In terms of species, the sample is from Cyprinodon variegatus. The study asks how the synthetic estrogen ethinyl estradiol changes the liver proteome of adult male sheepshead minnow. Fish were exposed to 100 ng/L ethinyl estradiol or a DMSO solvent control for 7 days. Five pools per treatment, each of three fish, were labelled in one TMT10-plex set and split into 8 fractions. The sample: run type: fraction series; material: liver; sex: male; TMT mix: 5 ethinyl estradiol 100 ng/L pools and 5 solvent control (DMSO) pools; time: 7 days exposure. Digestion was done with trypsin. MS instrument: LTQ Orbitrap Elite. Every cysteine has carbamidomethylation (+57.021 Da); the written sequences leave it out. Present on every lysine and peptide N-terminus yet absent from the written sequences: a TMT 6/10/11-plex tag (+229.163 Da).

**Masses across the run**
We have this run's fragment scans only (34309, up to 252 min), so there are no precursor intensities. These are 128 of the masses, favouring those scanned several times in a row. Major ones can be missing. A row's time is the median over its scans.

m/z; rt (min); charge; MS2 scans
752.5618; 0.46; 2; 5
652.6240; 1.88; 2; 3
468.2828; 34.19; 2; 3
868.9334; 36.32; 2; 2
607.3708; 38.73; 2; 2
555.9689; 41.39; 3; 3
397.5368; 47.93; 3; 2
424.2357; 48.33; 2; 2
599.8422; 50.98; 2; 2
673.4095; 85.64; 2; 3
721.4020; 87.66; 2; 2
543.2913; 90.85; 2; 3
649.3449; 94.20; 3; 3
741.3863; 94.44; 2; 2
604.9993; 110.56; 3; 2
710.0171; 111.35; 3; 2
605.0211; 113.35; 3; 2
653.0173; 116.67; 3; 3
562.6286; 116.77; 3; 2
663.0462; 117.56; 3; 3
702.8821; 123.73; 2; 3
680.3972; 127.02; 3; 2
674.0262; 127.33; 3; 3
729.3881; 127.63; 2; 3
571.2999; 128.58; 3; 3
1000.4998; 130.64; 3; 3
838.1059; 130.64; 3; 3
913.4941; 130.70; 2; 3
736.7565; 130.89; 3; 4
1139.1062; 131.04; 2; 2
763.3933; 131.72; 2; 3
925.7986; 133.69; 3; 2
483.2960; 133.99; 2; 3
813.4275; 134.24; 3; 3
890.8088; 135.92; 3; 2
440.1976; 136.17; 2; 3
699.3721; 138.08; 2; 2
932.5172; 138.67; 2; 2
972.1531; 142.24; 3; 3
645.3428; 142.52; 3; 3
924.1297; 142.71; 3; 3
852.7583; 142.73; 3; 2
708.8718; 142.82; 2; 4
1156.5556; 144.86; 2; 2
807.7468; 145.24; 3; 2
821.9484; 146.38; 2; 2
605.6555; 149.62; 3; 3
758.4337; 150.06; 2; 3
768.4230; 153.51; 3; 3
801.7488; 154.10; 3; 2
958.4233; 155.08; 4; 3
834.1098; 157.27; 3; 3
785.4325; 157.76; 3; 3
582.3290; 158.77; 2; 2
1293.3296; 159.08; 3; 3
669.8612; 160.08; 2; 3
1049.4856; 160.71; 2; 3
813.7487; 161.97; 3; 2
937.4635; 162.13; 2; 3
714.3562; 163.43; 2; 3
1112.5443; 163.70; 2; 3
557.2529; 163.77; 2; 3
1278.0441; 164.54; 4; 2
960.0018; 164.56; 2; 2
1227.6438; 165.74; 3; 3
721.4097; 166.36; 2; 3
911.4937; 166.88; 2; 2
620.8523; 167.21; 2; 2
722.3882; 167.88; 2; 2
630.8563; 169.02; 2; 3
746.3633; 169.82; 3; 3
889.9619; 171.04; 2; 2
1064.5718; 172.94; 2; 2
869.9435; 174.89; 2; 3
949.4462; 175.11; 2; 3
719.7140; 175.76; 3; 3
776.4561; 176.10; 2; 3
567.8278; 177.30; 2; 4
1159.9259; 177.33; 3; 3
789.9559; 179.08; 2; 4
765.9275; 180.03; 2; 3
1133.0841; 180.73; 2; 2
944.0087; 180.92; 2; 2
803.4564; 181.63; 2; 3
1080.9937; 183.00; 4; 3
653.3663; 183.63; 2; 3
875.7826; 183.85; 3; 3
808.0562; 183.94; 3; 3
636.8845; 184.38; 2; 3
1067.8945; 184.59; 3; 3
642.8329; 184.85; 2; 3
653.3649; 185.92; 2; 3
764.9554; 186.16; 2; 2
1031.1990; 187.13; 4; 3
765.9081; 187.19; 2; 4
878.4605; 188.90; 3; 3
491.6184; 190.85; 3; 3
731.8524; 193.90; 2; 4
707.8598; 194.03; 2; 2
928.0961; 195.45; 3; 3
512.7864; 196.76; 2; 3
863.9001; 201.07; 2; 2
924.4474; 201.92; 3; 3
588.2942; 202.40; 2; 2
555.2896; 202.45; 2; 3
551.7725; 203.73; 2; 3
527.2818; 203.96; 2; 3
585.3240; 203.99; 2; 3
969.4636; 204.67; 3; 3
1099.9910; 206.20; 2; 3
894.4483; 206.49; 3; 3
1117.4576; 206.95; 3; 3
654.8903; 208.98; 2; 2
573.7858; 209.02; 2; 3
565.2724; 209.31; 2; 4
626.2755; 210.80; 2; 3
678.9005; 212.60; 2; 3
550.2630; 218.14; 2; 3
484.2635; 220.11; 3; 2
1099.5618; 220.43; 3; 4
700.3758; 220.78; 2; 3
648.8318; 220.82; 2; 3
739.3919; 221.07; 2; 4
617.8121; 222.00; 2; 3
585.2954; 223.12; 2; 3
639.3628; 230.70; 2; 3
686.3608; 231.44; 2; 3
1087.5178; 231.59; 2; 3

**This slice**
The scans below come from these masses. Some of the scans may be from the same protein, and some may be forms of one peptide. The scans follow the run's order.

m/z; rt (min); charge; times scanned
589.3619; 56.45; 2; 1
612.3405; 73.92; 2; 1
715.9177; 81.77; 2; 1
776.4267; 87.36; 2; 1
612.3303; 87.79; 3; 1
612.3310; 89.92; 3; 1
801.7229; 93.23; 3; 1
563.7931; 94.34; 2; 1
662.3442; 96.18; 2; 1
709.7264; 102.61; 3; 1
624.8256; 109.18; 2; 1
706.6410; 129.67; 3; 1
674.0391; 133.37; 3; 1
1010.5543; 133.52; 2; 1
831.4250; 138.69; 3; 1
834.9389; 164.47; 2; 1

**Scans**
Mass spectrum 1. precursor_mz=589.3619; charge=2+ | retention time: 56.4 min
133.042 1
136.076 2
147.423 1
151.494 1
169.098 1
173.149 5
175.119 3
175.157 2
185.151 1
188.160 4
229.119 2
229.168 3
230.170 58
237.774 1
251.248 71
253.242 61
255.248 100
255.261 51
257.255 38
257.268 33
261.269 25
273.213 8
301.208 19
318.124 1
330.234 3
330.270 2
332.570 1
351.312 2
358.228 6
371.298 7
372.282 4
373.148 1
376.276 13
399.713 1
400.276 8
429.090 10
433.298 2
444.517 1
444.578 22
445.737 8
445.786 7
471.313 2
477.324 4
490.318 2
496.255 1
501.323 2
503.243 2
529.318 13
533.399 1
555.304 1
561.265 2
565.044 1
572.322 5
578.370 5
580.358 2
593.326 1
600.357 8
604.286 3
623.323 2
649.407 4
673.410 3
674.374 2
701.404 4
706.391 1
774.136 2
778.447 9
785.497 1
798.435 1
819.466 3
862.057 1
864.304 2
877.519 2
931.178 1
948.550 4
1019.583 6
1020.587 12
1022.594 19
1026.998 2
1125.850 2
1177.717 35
Annotation:
376.276 y1
477.324 y2
578.370 y3
649.407 y4
778.447 y5
877.519 y6
301.208 b1
400.276 b2
529.318 b3
600.357 b4
701.404 b5
273.213 a1
372.282 a2
501.323 a3
673.410 a5
580.358 precursor-H2O^2+
1177.717 precursor
230.170 cleaved tag
Possible peptides:
- AVEATTK, good
Protein: NADH-ubiquinone oxidoreductase chain 2 (ND2, Q508Z5)

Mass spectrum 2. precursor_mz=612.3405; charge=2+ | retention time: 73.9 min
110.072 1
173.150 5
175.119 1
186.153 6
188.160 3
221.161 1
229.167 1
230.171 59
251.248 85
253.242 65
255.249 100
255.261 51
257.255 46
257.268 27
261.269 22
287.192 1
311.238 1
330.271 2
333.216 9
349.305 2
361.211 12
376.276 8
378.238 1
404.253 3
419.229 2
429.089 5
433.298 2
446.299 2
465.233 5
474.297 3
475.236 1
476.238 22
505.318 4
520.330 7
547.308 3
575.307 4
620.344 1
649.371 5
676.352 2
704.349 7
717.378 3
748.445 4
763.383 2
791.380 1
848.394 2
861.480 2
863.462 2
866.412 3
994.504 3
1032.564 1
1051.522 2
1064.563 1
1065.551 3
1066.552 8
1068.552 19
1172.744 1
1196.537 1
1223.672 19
Annotation:
376.276 y1
433.298 y2
520.330 y3
649.371 y4
748.445 y5
863.462 y6
361.211 b1
476.238 b2
575.307 b3
704.349 b4
791.380 b5
848.394 b6
333.216 a1
547.308 a3
676.352 a4
763.383 a5
1223.672 precursor
230.171 cleaved tag
Possible peptides:
- MDVESGK, good
Protein: Uncharacterized protein (A0A3Q2EF52)

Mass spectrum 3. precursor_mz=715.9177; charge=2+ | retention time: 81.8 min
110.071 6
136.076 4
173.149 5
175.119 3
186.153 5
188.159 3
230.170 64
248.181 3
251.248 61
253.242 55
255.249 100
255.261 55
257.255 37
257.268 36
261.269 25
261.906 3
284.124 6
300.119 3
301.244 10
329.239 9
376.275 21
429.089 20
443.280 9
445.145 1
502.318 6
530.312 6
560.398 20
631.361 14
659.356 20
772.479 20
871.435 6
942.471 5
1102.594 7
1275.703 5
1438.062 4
Annotation:
376.275 y1
560.398 y3
772.479 y5
1102.594 y8
329.239 b1
443.280 b2
530.312 b3
659.356 b4
871.435 b6
942.471 b7
301.244 a1
502.318 a3
631.361 a4
284.124 PDA internal
230.170 cleaved tag
Possible peptides:
- VNSEPDALK, firm
Protein: diphthine methyl ester synthase (A0A3Q2DH32)

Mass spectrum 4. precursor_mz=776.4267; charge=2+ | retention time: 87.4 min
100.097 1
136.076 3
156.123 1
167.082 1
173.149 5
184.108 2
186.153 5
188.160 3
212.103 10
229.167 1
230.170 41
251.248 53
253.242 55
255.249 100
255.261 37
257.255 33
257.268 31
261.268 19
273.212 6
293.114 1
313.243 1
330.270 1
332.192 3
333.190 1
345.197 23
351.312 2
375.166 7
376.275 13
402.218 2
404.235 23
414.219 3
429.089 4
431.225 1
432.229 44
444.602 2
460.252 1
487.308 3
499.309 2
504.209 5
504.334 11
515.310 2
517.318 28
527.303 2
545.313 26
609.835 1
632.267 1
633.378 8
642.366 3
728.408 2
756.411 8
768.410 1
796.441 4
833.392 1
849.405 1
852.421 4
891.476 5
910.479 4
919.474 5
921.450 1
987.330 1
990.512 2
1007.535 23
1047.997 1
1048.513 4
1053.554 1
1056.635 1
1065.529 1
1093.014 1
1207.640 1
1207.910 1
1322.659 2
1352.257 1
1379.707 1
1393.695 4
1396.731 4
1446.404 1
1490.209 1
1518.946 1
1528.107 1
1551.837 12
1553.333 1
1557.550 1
Annotation:
376.275 y1
504.334 y2
633.378 y3
796.441 y4
910.479 y5
1007.535 y6
345.197 b1
432.229 b2
545.313 b3
642.366 b4
756.411 b5
919.474 b6
1048.513 b7
487.308 y2-NH3
990.512 y6-NH3
414.219 b2-H2O
527.303 b3-H2O
404.235 a2
517.318 a3
891.476 a6
1551.837 precursor
375.166 PNY internal
504.209 PNYE internal
632.267 PNYEQ internal
136.076 imm. Y
230.170 cleaved tag
Possible peptides:
- DSLPNYEQK, firm
Protein: Acireductone dioxygenase (ADI1, A0A3Q2DVN2)

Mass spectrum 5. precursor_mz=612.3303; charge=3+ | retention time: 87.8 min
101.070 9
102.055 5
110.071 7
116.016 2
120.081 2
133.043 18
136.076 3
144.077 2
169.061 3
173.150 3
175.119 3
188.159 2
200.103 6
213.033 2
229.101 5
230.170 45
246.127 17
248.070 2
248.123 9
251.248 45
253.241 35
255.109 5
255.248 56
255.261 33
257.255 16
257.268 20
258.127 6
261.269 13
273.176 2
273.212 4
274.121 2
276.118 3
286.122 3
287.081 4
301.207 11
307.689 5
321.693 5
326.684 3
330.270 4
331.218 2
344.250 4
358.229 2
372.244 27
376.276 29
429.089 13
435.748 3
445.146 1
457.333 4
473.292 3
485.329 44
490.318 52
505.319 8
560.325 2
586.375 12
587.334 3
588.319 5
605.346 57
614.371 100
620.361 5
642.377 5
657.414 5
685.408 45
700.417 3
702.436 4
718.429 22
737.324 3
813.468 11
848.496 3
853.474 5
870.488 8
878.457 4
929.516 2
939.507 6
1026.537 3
Annotation:
376.276 y1
490.318 y2
605.346 y3
718.429 y4
878.457 y5
301.207 b1
372.244 b2
485.329 b3
614.371 b4
685.408 b5
813.468 b6
870.488 b7
473.292 y2-NH3
587.334 y3-H2O
588.319 y3-NH3
700.417 y4-H2O
939.507 b8-H2O
273.212 a1
344.250 a2
457.333 a3
586.375 a4
657.414 a5
200.103 AQ internal
246.127 CL-CO internal
248.070 SC internal
274.121 CL internal
101.070 imm. Q
102.055 imm. E
133.043 imm. C(cam)
230.170 cleaved tag
Possible peptides:
- AALEAQGSCLN[+0.9840]NK, firm
Protein: Serine hydroxymethyltransferase (A0A3Q2C8F6)

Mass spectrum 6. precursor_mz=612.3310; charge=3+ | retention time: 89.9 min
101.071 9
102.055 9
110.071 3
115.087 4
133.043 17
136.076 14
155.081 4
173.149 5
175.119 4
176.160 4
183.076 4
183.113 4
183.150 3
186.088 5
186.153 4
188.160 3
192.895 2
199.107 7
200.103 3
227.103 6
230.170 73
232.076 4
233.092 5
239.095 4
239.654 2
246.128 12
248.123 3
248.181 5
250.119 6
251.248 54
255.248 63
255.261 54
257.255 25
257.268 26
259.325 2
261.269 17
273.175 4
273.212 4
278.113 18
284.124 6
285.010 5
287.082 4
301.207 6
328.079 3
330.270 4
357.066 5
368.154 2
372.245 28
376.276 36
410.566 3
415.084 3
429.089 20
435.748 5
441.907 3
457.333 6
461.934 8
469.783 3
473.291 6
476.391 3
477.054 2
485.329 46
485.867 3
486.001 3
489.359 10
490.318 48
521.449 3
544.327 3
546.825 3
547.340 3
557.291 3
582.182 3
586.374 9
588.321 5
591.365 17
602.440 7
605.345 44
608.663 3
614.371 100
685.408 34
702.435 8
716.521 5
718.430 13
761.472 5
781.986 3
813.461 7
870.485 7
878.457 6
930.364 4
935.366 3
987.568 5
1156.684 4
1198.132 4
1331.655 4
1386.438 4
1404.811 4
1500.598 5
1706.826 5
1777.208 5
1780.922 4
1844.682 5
Same precursor as scan 5, but 2 min later. The peaks in common include that scan's b5, b6, b7, y1, y2, y3, y4 and y5.
Annotation:
376.276 y1
490.318 y2
605.345 y3
718.430 y4
878.457 y5
301.207 b1
372.245 b2
485.329 b3
614.371 b4
685.408 b5
813.461 b6
870.485 b7
473.291 y2-NH3
588.321 y3-NH3
273.212 a1
457.333 a3
586.374 a4
101.071 imm. Q
102.055 imm. E
133.043 imm. C(cam)
230.170 cleaved tag
Possible peptides:
- AALEAQGSCLN[+0.9840]NK, firm
Protein: Serine hydroxymethyltransferase (A0A3Q2C8F6)

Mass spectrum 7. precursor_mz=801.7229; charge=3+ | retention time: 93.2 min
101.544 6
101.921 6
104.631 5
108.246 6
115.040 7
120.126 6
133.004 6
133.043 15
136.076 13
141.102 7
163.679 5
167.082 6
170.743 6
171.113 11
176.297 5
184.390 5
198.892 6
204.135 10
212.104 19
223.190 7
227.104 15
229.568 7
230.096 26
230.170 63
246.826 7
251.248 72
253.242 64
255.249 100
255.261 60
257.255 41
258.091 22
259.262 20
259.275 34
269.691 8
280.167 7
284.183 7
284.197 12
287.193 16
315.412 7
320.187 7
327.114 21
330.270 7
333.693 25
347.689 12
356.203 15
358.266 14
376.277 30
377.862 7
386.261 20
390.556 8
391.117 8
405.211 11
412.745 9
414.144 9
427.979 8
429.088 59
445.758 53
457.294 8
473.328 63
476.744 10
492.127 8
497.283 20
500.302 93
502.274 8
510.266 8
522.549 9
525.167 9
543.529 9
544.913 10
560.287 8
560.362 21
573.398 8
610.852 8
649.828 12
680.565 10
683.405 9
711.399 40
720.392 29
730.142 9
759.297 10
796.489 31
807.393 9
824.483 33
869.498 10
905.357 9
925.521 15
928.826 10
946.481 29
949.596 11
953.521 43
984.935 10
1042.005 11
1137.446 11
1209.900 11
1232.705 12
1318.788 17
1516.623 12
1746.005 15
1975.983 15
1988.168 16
Annotation:
376.277 y1
473.328 y2
560.362 y3
720.392 y4
946.481 y6
287.193 b1
386.261 b2
500.302 b3
711.399 b5
824.483 b6
953.521 b7
358.266 a2
683.405 a5
796.489 a6
133.043 imm. C(cam)
230.170 cleaved tag
Possible peptides:
- GVNPNLEPCCSPECSPK, firm
Protein: Arylsulfatase A (A0A3Q2GHT2)

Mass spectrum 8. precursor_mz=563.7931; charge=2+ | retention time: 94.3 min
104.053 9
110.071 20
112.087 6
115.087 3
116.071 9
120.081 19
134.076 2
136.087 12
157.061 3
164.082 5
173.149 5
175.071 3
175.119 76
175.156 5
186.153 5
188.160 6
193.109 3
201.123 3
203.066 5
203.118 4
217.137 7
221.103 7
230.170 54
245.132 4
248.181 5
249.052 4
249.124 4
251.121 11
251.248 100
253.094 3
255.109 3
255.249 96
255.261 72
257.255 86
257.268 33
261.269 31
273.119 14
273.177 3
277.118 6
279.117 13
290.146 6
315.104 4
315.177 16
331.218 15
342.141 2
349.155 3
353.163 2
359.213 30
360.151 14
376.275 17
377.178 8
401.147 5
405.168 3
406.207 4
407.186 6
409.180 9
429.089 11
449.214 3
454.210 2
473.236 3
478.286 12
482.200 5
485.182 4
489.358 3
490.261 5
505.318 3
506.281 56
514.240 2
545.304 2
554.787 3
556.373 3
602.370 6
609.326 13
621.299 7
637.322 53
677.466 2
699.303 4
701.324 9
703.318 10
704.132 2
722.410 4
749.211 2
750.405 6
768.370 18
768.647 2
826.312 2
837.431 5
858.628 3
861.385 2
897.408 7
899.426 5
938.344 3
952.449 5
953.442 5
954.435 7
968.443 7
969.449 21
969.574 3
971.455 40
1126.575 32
Annotation:
175.119 y1
290.146 y2
377.178 y3
490.261 y4
621.299 y5
768.370 y6
359.213 b1
506.281 b2
637.322 b3
750.405 b4
837.431 b5
273.119 y2-NH3
360.151 y3-NH3
473.236 y4-NH3
331.218 a1
478.286 a2
609.326 a3
722.410 a4
554.787 precursor-H2O^2+
1126.575 precursor
104.053 imm. M
112.087 imm. R-NH3
120.081 imm. F
230.170 cleaved tag
Possible peptides:
- EFMISDR, firm
Protein: Coactosin-like protein (A0A3Q2E1B5)

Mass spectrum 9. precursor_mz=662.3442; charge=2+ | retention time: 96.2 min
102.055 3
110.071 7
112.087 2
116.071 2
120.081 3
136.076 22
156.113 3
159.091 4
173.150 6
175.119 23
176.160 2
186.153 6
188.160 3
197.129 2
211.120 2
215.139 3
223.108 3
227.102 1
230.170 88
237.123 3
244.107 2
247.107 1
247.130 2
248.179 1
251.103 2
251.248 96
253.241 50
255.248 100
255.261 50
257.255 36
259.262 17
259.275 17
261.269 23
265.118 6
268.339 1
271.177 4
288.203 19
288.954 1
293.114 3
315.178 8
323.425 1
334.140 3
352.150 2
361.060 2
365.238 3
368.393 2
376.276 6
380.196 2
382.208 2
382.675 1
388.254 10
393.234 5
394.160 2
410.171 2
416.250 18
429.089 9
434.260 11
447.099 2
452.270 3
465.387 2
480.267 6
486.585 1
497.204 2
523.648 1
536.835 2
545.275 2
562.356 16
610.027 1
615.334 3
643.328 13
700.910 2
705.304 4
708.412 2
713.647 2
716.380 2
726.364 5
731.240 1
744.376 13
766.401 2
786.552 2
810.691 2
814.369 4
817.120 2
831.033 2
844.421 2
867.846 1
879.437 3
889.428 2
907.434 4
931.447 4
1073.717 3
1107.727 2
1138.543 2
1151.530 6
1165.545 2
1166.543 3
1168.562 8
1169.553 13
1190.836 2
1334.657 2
Annotation:
175.119 y1
288.203 y2
844.421 y6
931.447 y7
393.234 b1
480.267 b2
643.328 b3
744.376 b4
907.434 b5
271.177 y2-NH3
726.364 b4-H2O
889.428 b5-H2O
365.238 a1
452.270 a2
615.334 a3
716.380 a4
102.055 imm. E
112.087 imm. R-NH3
136.076 imm. Y
230.170 cleaved tag
Possible peptides:
- YSYTYELR, firm
Protein: Carboxypeptidase A1 (A0A3Q2CNH8)

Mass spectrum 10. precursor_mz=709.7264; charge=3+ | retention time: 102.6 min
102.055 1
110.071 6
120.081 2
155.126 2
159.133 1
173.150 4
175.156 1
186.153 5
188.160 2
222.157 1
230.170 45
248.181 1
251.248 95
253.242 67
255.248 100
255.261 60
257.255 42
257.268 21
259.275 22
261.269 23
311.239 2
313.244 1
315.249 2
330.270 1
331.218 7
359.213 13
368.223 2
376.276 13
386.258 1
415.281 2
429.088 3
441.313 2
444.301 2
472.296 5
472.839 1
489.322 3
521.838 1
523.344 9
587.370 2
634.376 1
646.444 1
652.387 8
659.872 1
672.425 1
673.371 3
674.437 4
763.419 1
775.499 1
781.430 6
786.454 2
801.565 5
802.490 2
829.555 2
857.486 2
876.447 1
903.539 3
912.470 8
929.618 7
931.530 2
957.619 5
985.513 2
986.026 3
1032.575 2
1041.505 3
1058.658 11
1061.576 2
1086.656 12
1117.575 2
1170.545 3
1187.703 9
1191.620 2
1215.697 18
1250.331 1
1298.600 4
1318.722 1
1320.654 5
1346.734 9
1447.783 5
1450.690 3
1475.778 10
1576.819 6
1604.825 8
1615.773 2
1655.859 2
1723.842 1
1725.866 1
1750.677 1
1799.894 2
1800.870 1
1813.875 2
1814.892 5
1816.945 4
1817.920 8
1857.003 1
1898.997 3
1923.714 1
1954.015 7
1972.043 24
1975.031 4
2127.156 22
Annotation:
376.276 y1
523.344 y2
652.387 y3
781.430 y4
912.470 y5
1041.505 y6
1170.545 y7
1655.859 y9
359.213 b1
472.296 b2
829.555 b3
415.281 b3^2+
957.619 b4
1086.656 b5
1215.697 b6
1346.734 b7
1475.778 b8
1604.825 b9
876.447 b10^2+
634.376 y3-H2O
763.419 y4-H2O
331.218 a1
444.301 a2
801.565 a3
929.618 a4
1058.658 a5
1187.703 a6
1447.783 a8
1576.819 a9
2127.156 precursor
102.055 imm. E
120.081 imm. F
230.170 cleaved tag
Possible peptides:
- ELKQEEMEEFK, firm
Protein: Uncharacterized protein (A0A3Q2EF52)

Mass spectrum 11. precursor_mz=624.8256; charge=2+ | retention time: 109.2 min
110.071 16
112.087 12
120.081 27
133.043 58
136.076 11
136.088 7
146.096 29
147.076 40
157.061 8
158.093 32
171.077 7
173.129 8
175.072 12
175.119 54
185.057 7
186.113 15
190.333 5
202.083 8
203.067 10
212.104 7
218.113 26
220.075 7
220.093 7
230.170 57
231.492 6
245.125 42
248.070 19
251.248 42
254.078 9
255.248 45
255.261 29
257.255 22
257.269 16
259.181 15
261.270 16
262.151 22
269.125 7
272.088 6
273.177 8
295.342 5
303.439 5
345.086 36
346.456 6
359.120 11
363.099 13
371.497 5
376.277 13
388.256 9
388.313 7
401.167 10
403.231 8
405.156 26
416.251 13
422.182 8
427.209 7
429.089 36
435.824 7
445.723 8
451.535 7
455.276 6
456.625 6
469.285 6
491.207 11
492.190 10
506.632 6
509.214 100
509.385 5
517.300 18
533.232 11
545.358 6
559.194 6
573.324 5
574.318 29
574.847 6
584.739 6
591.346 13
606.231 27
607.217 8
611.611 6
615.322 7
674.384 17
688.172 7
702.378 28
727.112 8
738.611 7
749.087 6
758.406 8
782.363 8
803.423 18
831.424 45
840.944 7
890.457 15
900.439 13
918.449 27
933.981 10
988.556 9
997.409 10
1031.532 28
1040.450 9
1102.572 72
Annotation:
147.076 y1
218.113 y2
416.251 b1
517.300 b2
574.318 b3
702.378 b4
831.424 b5
918.449 b6
1031.532 b7
1102.572 b8
900.439 b6-H2O
388.256 a1
674.384 a4
803.423 a5
890.457 a6
230.170 cleaved tag
Possible peptides:
- WTGQESLAQ, firm
Protein: Serine hydroxymethyltransferase (A0A3Q2C8F6)

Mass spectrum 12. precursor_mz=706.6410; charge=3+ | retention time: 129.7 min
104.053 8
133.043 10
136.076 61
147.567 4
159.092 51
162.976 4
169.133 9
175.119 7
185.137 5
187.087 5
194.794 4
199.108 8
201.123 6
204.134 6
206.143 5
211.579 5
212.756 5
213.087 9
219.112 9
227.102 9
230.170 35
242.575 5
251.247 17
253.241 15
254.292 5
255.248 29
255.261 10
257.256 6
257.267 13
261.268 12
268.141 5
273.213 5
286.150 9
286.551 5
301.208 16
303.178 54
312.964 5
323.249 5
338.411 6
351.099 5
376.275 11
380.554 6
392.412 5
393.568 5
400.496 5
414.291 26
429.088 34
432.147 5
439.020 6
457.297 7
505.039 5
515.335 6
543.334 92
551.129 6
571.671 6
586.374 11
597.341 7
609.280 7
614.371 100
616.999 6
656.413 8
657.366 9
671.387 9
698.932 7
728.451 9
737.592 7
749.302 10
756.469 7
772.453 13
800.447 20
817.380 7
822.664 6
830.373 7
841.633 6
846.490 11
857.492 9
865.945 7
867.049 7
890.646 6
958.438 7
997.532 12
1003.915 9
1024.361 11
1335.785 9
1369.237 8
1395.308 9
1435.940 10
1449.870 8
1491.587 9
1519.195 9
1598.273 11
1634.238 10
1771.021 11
Annotation:
175.119 y1
303.178 y2
749.302 y6
1024.361 y8
301.208 b1
414.291 b2
543.334 b3
614.371 b4
800.447 b5
286.150 y2-NH3
273.213 a1
515.335 a3
586.374 a4
772.453 a5
104.053 imm. M
133.043 imm. C(cam)
136.076 imm. Y
159.092 imm. W
230.170 cleaved tag
Possible peptides:
- AIEAWYMDCSDEDQR, firm
Protein: Acireductone dioxygenase (ADI1, A0A3Q2DVN2)

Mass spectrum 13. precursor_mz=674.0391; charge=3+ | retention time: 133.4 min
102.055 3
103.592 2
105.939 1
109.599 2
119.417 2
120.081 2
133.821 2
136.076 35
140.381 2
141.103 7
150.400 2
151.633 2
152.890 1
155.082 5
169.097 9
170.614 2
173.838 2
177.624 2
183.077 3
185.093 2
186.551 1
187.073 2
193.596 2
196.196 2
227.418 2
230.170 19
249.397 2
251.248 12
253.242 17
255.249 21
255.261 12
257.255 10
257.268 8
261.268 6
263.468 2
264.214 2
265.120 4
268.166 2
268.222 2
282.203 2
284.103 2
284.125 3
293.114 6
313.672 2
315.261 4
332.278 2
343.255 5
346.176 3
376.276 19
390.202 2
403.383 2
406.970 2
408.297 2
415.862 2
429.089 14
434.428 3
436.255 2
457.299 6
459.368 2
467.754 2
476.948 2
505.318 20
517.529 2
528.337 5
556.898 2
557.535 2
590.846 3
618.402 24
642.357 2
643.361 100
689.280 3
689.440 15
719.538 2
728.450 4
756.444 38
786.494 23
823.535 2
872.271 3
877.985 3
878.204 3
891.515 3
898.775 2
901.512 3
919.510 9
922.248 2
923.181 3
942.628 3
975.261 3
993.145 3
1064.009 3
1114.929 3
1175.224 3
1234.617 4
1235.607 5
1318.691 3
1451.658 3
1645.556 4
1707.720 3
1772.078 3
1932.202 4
Annotation:
376.276 y1
505.318 y2
618.402 y3
689.440 y4
786.494 y5
901.512 y6
343.255 b1
457.299 b2
528.337 b3
643.361 b4
756.444 b5
919.510 b6
1234.617 b9
315.261 a1
728.450 a5
891.515 a6
141.103 PA-CO internal
169.097 PA internal
187.073 AD internal
265.120 YE-CO internal
284.125 ADP internal
293.114 YE internal
102.055 imm. E
136.076 imm. Y
230.170 cleaved tag
Possible peptides:
- LNADIYEADPALEK, firm
Protein: Acireductone dioxygenase (ADI1, A0A3Q2DVN2)

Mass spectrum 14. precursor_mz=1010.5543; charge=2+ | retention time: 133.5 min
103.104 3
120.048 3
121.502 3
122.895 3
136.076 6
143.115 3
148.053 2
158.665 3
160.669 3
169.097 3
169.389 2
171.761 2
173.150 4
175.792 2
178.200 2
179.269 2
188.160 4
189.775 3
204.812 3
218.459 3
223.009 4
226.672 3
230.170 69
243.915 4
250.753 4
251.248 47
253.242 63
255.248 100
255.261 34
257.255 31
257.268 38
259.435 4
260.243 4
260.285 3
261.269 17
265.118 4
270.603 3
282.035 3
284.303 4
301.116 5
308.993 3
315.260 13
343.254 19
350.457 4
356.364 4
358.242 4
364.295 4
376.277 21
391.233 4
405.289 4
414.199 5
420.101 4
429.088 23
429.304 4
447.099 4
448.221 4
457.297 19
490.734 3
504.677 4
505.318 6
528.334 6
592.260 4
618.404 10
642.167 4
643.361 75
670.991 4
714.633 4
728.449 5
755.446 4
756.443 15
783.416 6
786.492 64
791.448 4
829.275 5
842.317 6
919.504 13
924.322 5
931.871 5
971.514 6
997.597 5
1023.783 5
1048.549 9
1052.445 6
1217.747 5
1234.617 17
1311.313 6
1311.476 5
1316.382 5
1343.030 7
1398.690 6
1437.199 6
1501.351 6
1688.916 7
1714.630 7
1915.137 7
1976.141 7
The same neutral mass as scan 13, at another charge and at about the same time. The peaks in common include that scan's b4, b5, b6, b9, y1, y2, y3 and y5.
Annotation:
376.277 y1
505.318 y2
618.404 y3
786.492 y5
343.254 b1
457.297 b2
528.334 b3
643.361 b4
756.443 b5
919.504 b6
1048.549 b7
1234.617 b9
315.260 a1
429.304 a2
728.449 a5
301.116 NAD internal
414.199 NADI internal
136.076 imm. Y
230.170 cleaved tag
Possible peptides:
- LNADIYEADPALEK, firm
Protein: Acireductone dioxygenase (ADI1, A0A3Q2DVN2)

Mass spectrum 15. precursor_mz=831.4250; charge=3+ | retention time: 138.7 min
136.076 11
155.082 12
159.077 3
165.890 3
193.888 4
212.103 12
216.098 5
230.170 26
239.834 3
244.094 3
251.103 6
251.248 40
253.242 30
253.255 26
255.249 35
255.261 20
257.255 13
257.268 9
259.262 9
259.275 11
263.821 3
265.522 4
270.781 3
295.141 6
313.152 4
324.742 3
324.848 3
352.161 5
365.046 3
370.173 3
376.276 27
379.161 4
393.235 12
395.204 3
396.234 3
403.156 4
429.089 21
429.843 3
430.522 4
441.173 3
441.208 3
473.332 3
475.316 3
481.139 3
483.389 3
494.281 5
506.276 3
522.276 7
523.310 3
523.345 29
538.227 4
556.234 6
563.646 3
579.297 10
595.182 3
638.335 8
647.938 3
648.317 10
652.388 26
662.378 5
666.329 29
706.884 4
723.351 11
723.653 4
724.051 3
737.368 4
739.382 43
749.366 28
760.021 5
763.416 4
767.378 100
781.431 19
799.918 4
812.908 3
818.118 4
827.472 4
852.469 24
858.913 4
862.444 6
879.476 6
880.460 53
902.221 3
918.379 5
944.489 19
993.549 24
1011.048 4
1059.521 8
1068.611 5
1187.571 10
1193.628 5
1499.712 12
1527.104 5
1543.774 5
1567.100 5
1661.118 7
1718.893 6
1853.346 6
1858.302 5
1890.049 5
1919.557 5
Annotation:
376.276 y1
523.345 y2
652.388 y3
781.431 y4
944.489 y5
1059.521 y6
1187.571 y8
1499.712 y12
393.235 b1
522.276 b2
579.297 b3
666.329 b4
767.378 b5
880.460 b6
993.549 b7
763.416 y4-H2O
648.317 b4-H2O
749.366 b5-H2O
862.444 b6-H2O
494.281 a2
638.335 a4
739.382 a5
852.469 a6
155.082 PG internal
159.077 GT internal
212.103 PGG internal
216.098 GGT internal
244.094 GAD internal
313.152 PGGT internal
370.173 PGGTG internal
441.208 PGGTGA internal
136.076 imm. Y
230.170 cleaved tag
Possible peptides:
- YEGSTILPGGTGADYEEFK, firm
Protein: Coactosin-like protein (A0A3Q2E1B5)

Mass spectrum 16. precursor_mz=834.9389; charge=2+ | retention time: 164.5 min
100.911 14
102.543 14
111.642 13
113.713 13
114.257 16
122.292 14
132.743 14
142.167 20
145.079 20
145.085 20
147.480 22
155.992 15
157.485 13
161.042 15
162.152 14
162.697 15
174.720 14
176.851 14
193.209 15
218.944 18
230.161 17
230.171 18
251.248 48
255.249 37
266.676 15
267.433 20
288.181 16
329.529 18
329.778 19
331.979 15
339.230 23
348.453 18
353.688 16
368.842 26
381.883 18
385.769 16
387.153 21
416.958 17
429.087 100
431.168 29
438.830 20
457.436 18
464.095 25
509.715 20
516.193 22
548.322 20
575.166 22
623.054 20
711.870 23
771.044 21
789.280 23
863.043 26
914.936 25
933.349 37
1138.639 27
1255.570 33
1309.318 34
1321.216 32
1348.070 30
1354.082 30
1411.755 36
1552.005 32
Annotation: no ion series assigned
Possible peptides: unidentified

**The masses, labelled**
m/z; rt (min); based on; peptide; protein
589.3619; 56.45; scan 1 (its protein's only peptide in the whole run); AVEATTK; ND2 (rests on one peptide)
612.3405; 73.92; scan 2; MDVESGK; Uncharacterized protein (A0A3Q2EF52)
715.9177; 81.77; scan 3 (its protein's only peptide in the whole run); VNSEPDALK; diphthine methyl ester synthase (A0A3Q2DH32) (rests on one peptide)
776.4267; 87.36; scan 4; DSLPNYEQK; ADI1
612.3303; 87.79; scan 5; AALEAQGSCLN[+0.9840]NK; Serine hydroxymethyltransferase (A0A3Q2C8F6)
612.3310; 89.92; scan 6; AALEAQGSCLN[+0.9840]NK; Serine hydroxymethyltransferase (A0A3Q2C8F6)
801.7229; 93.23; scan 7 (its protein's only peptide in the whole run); GVNPNLEPCCSPECSPK; Arylsulfatase A (A0A3Q2GHT2) (rests on one peptide)
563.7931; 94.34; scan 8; EFMISDR; Coactosin-like protein (A0A3Q2E1B5)
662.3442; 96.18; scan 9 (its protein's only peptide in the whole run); YSYTYELR; Carboxypeptidase A1 (A0A3Q2CNH8) (rests on one peptide)
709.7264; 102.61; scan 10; ELKQEEMEEFK; Uncharacterized protein (A0A3Q2EF52)
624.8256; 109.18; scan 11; WTGQESLAQ; Serine hydroxymethyltransferase (A0A3Q2C8F6)
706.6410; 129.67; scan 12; AIEAWYMDCSDEDQR; ADI1
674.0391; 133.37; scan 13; LNADIYEADPALEK; ADI1
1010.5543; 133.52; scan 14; LNADIYEADPALEK; ADI1
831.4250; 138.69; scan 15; YEGSTILPGGTGADYEEFK; Coactosin-like protein (A0A3Q2E1B5)
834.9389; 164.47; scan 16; unknown; -

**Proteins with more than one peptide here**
- Scans 2 and 10: 2 peptides of Uncharacterized protein (A0A3Q2EF52). These scans cover residues 132-138 and 150-160 of its 191 residues.
- Scans 4, 12, 13 and 14: 3 peptides of Acireductone dioxygenase (ADI1, A0A3Q2DVN2). These scans cover residues 2-16, 42-55 and 73-81 of its 179 residues.
- Scans 5, 6 and 11: 2 peptides of Serine hydroxymethyltransferase (A0A3Q2C8F6). These scans cover residues 71-79 and 111-123 of its 531 residues.
- Scans 8 and 15: 2 peptides of Coactosin-like protein (A0A3Q2E1B5). These scans cover residues 31-49 and 111-117 of its 142 residues.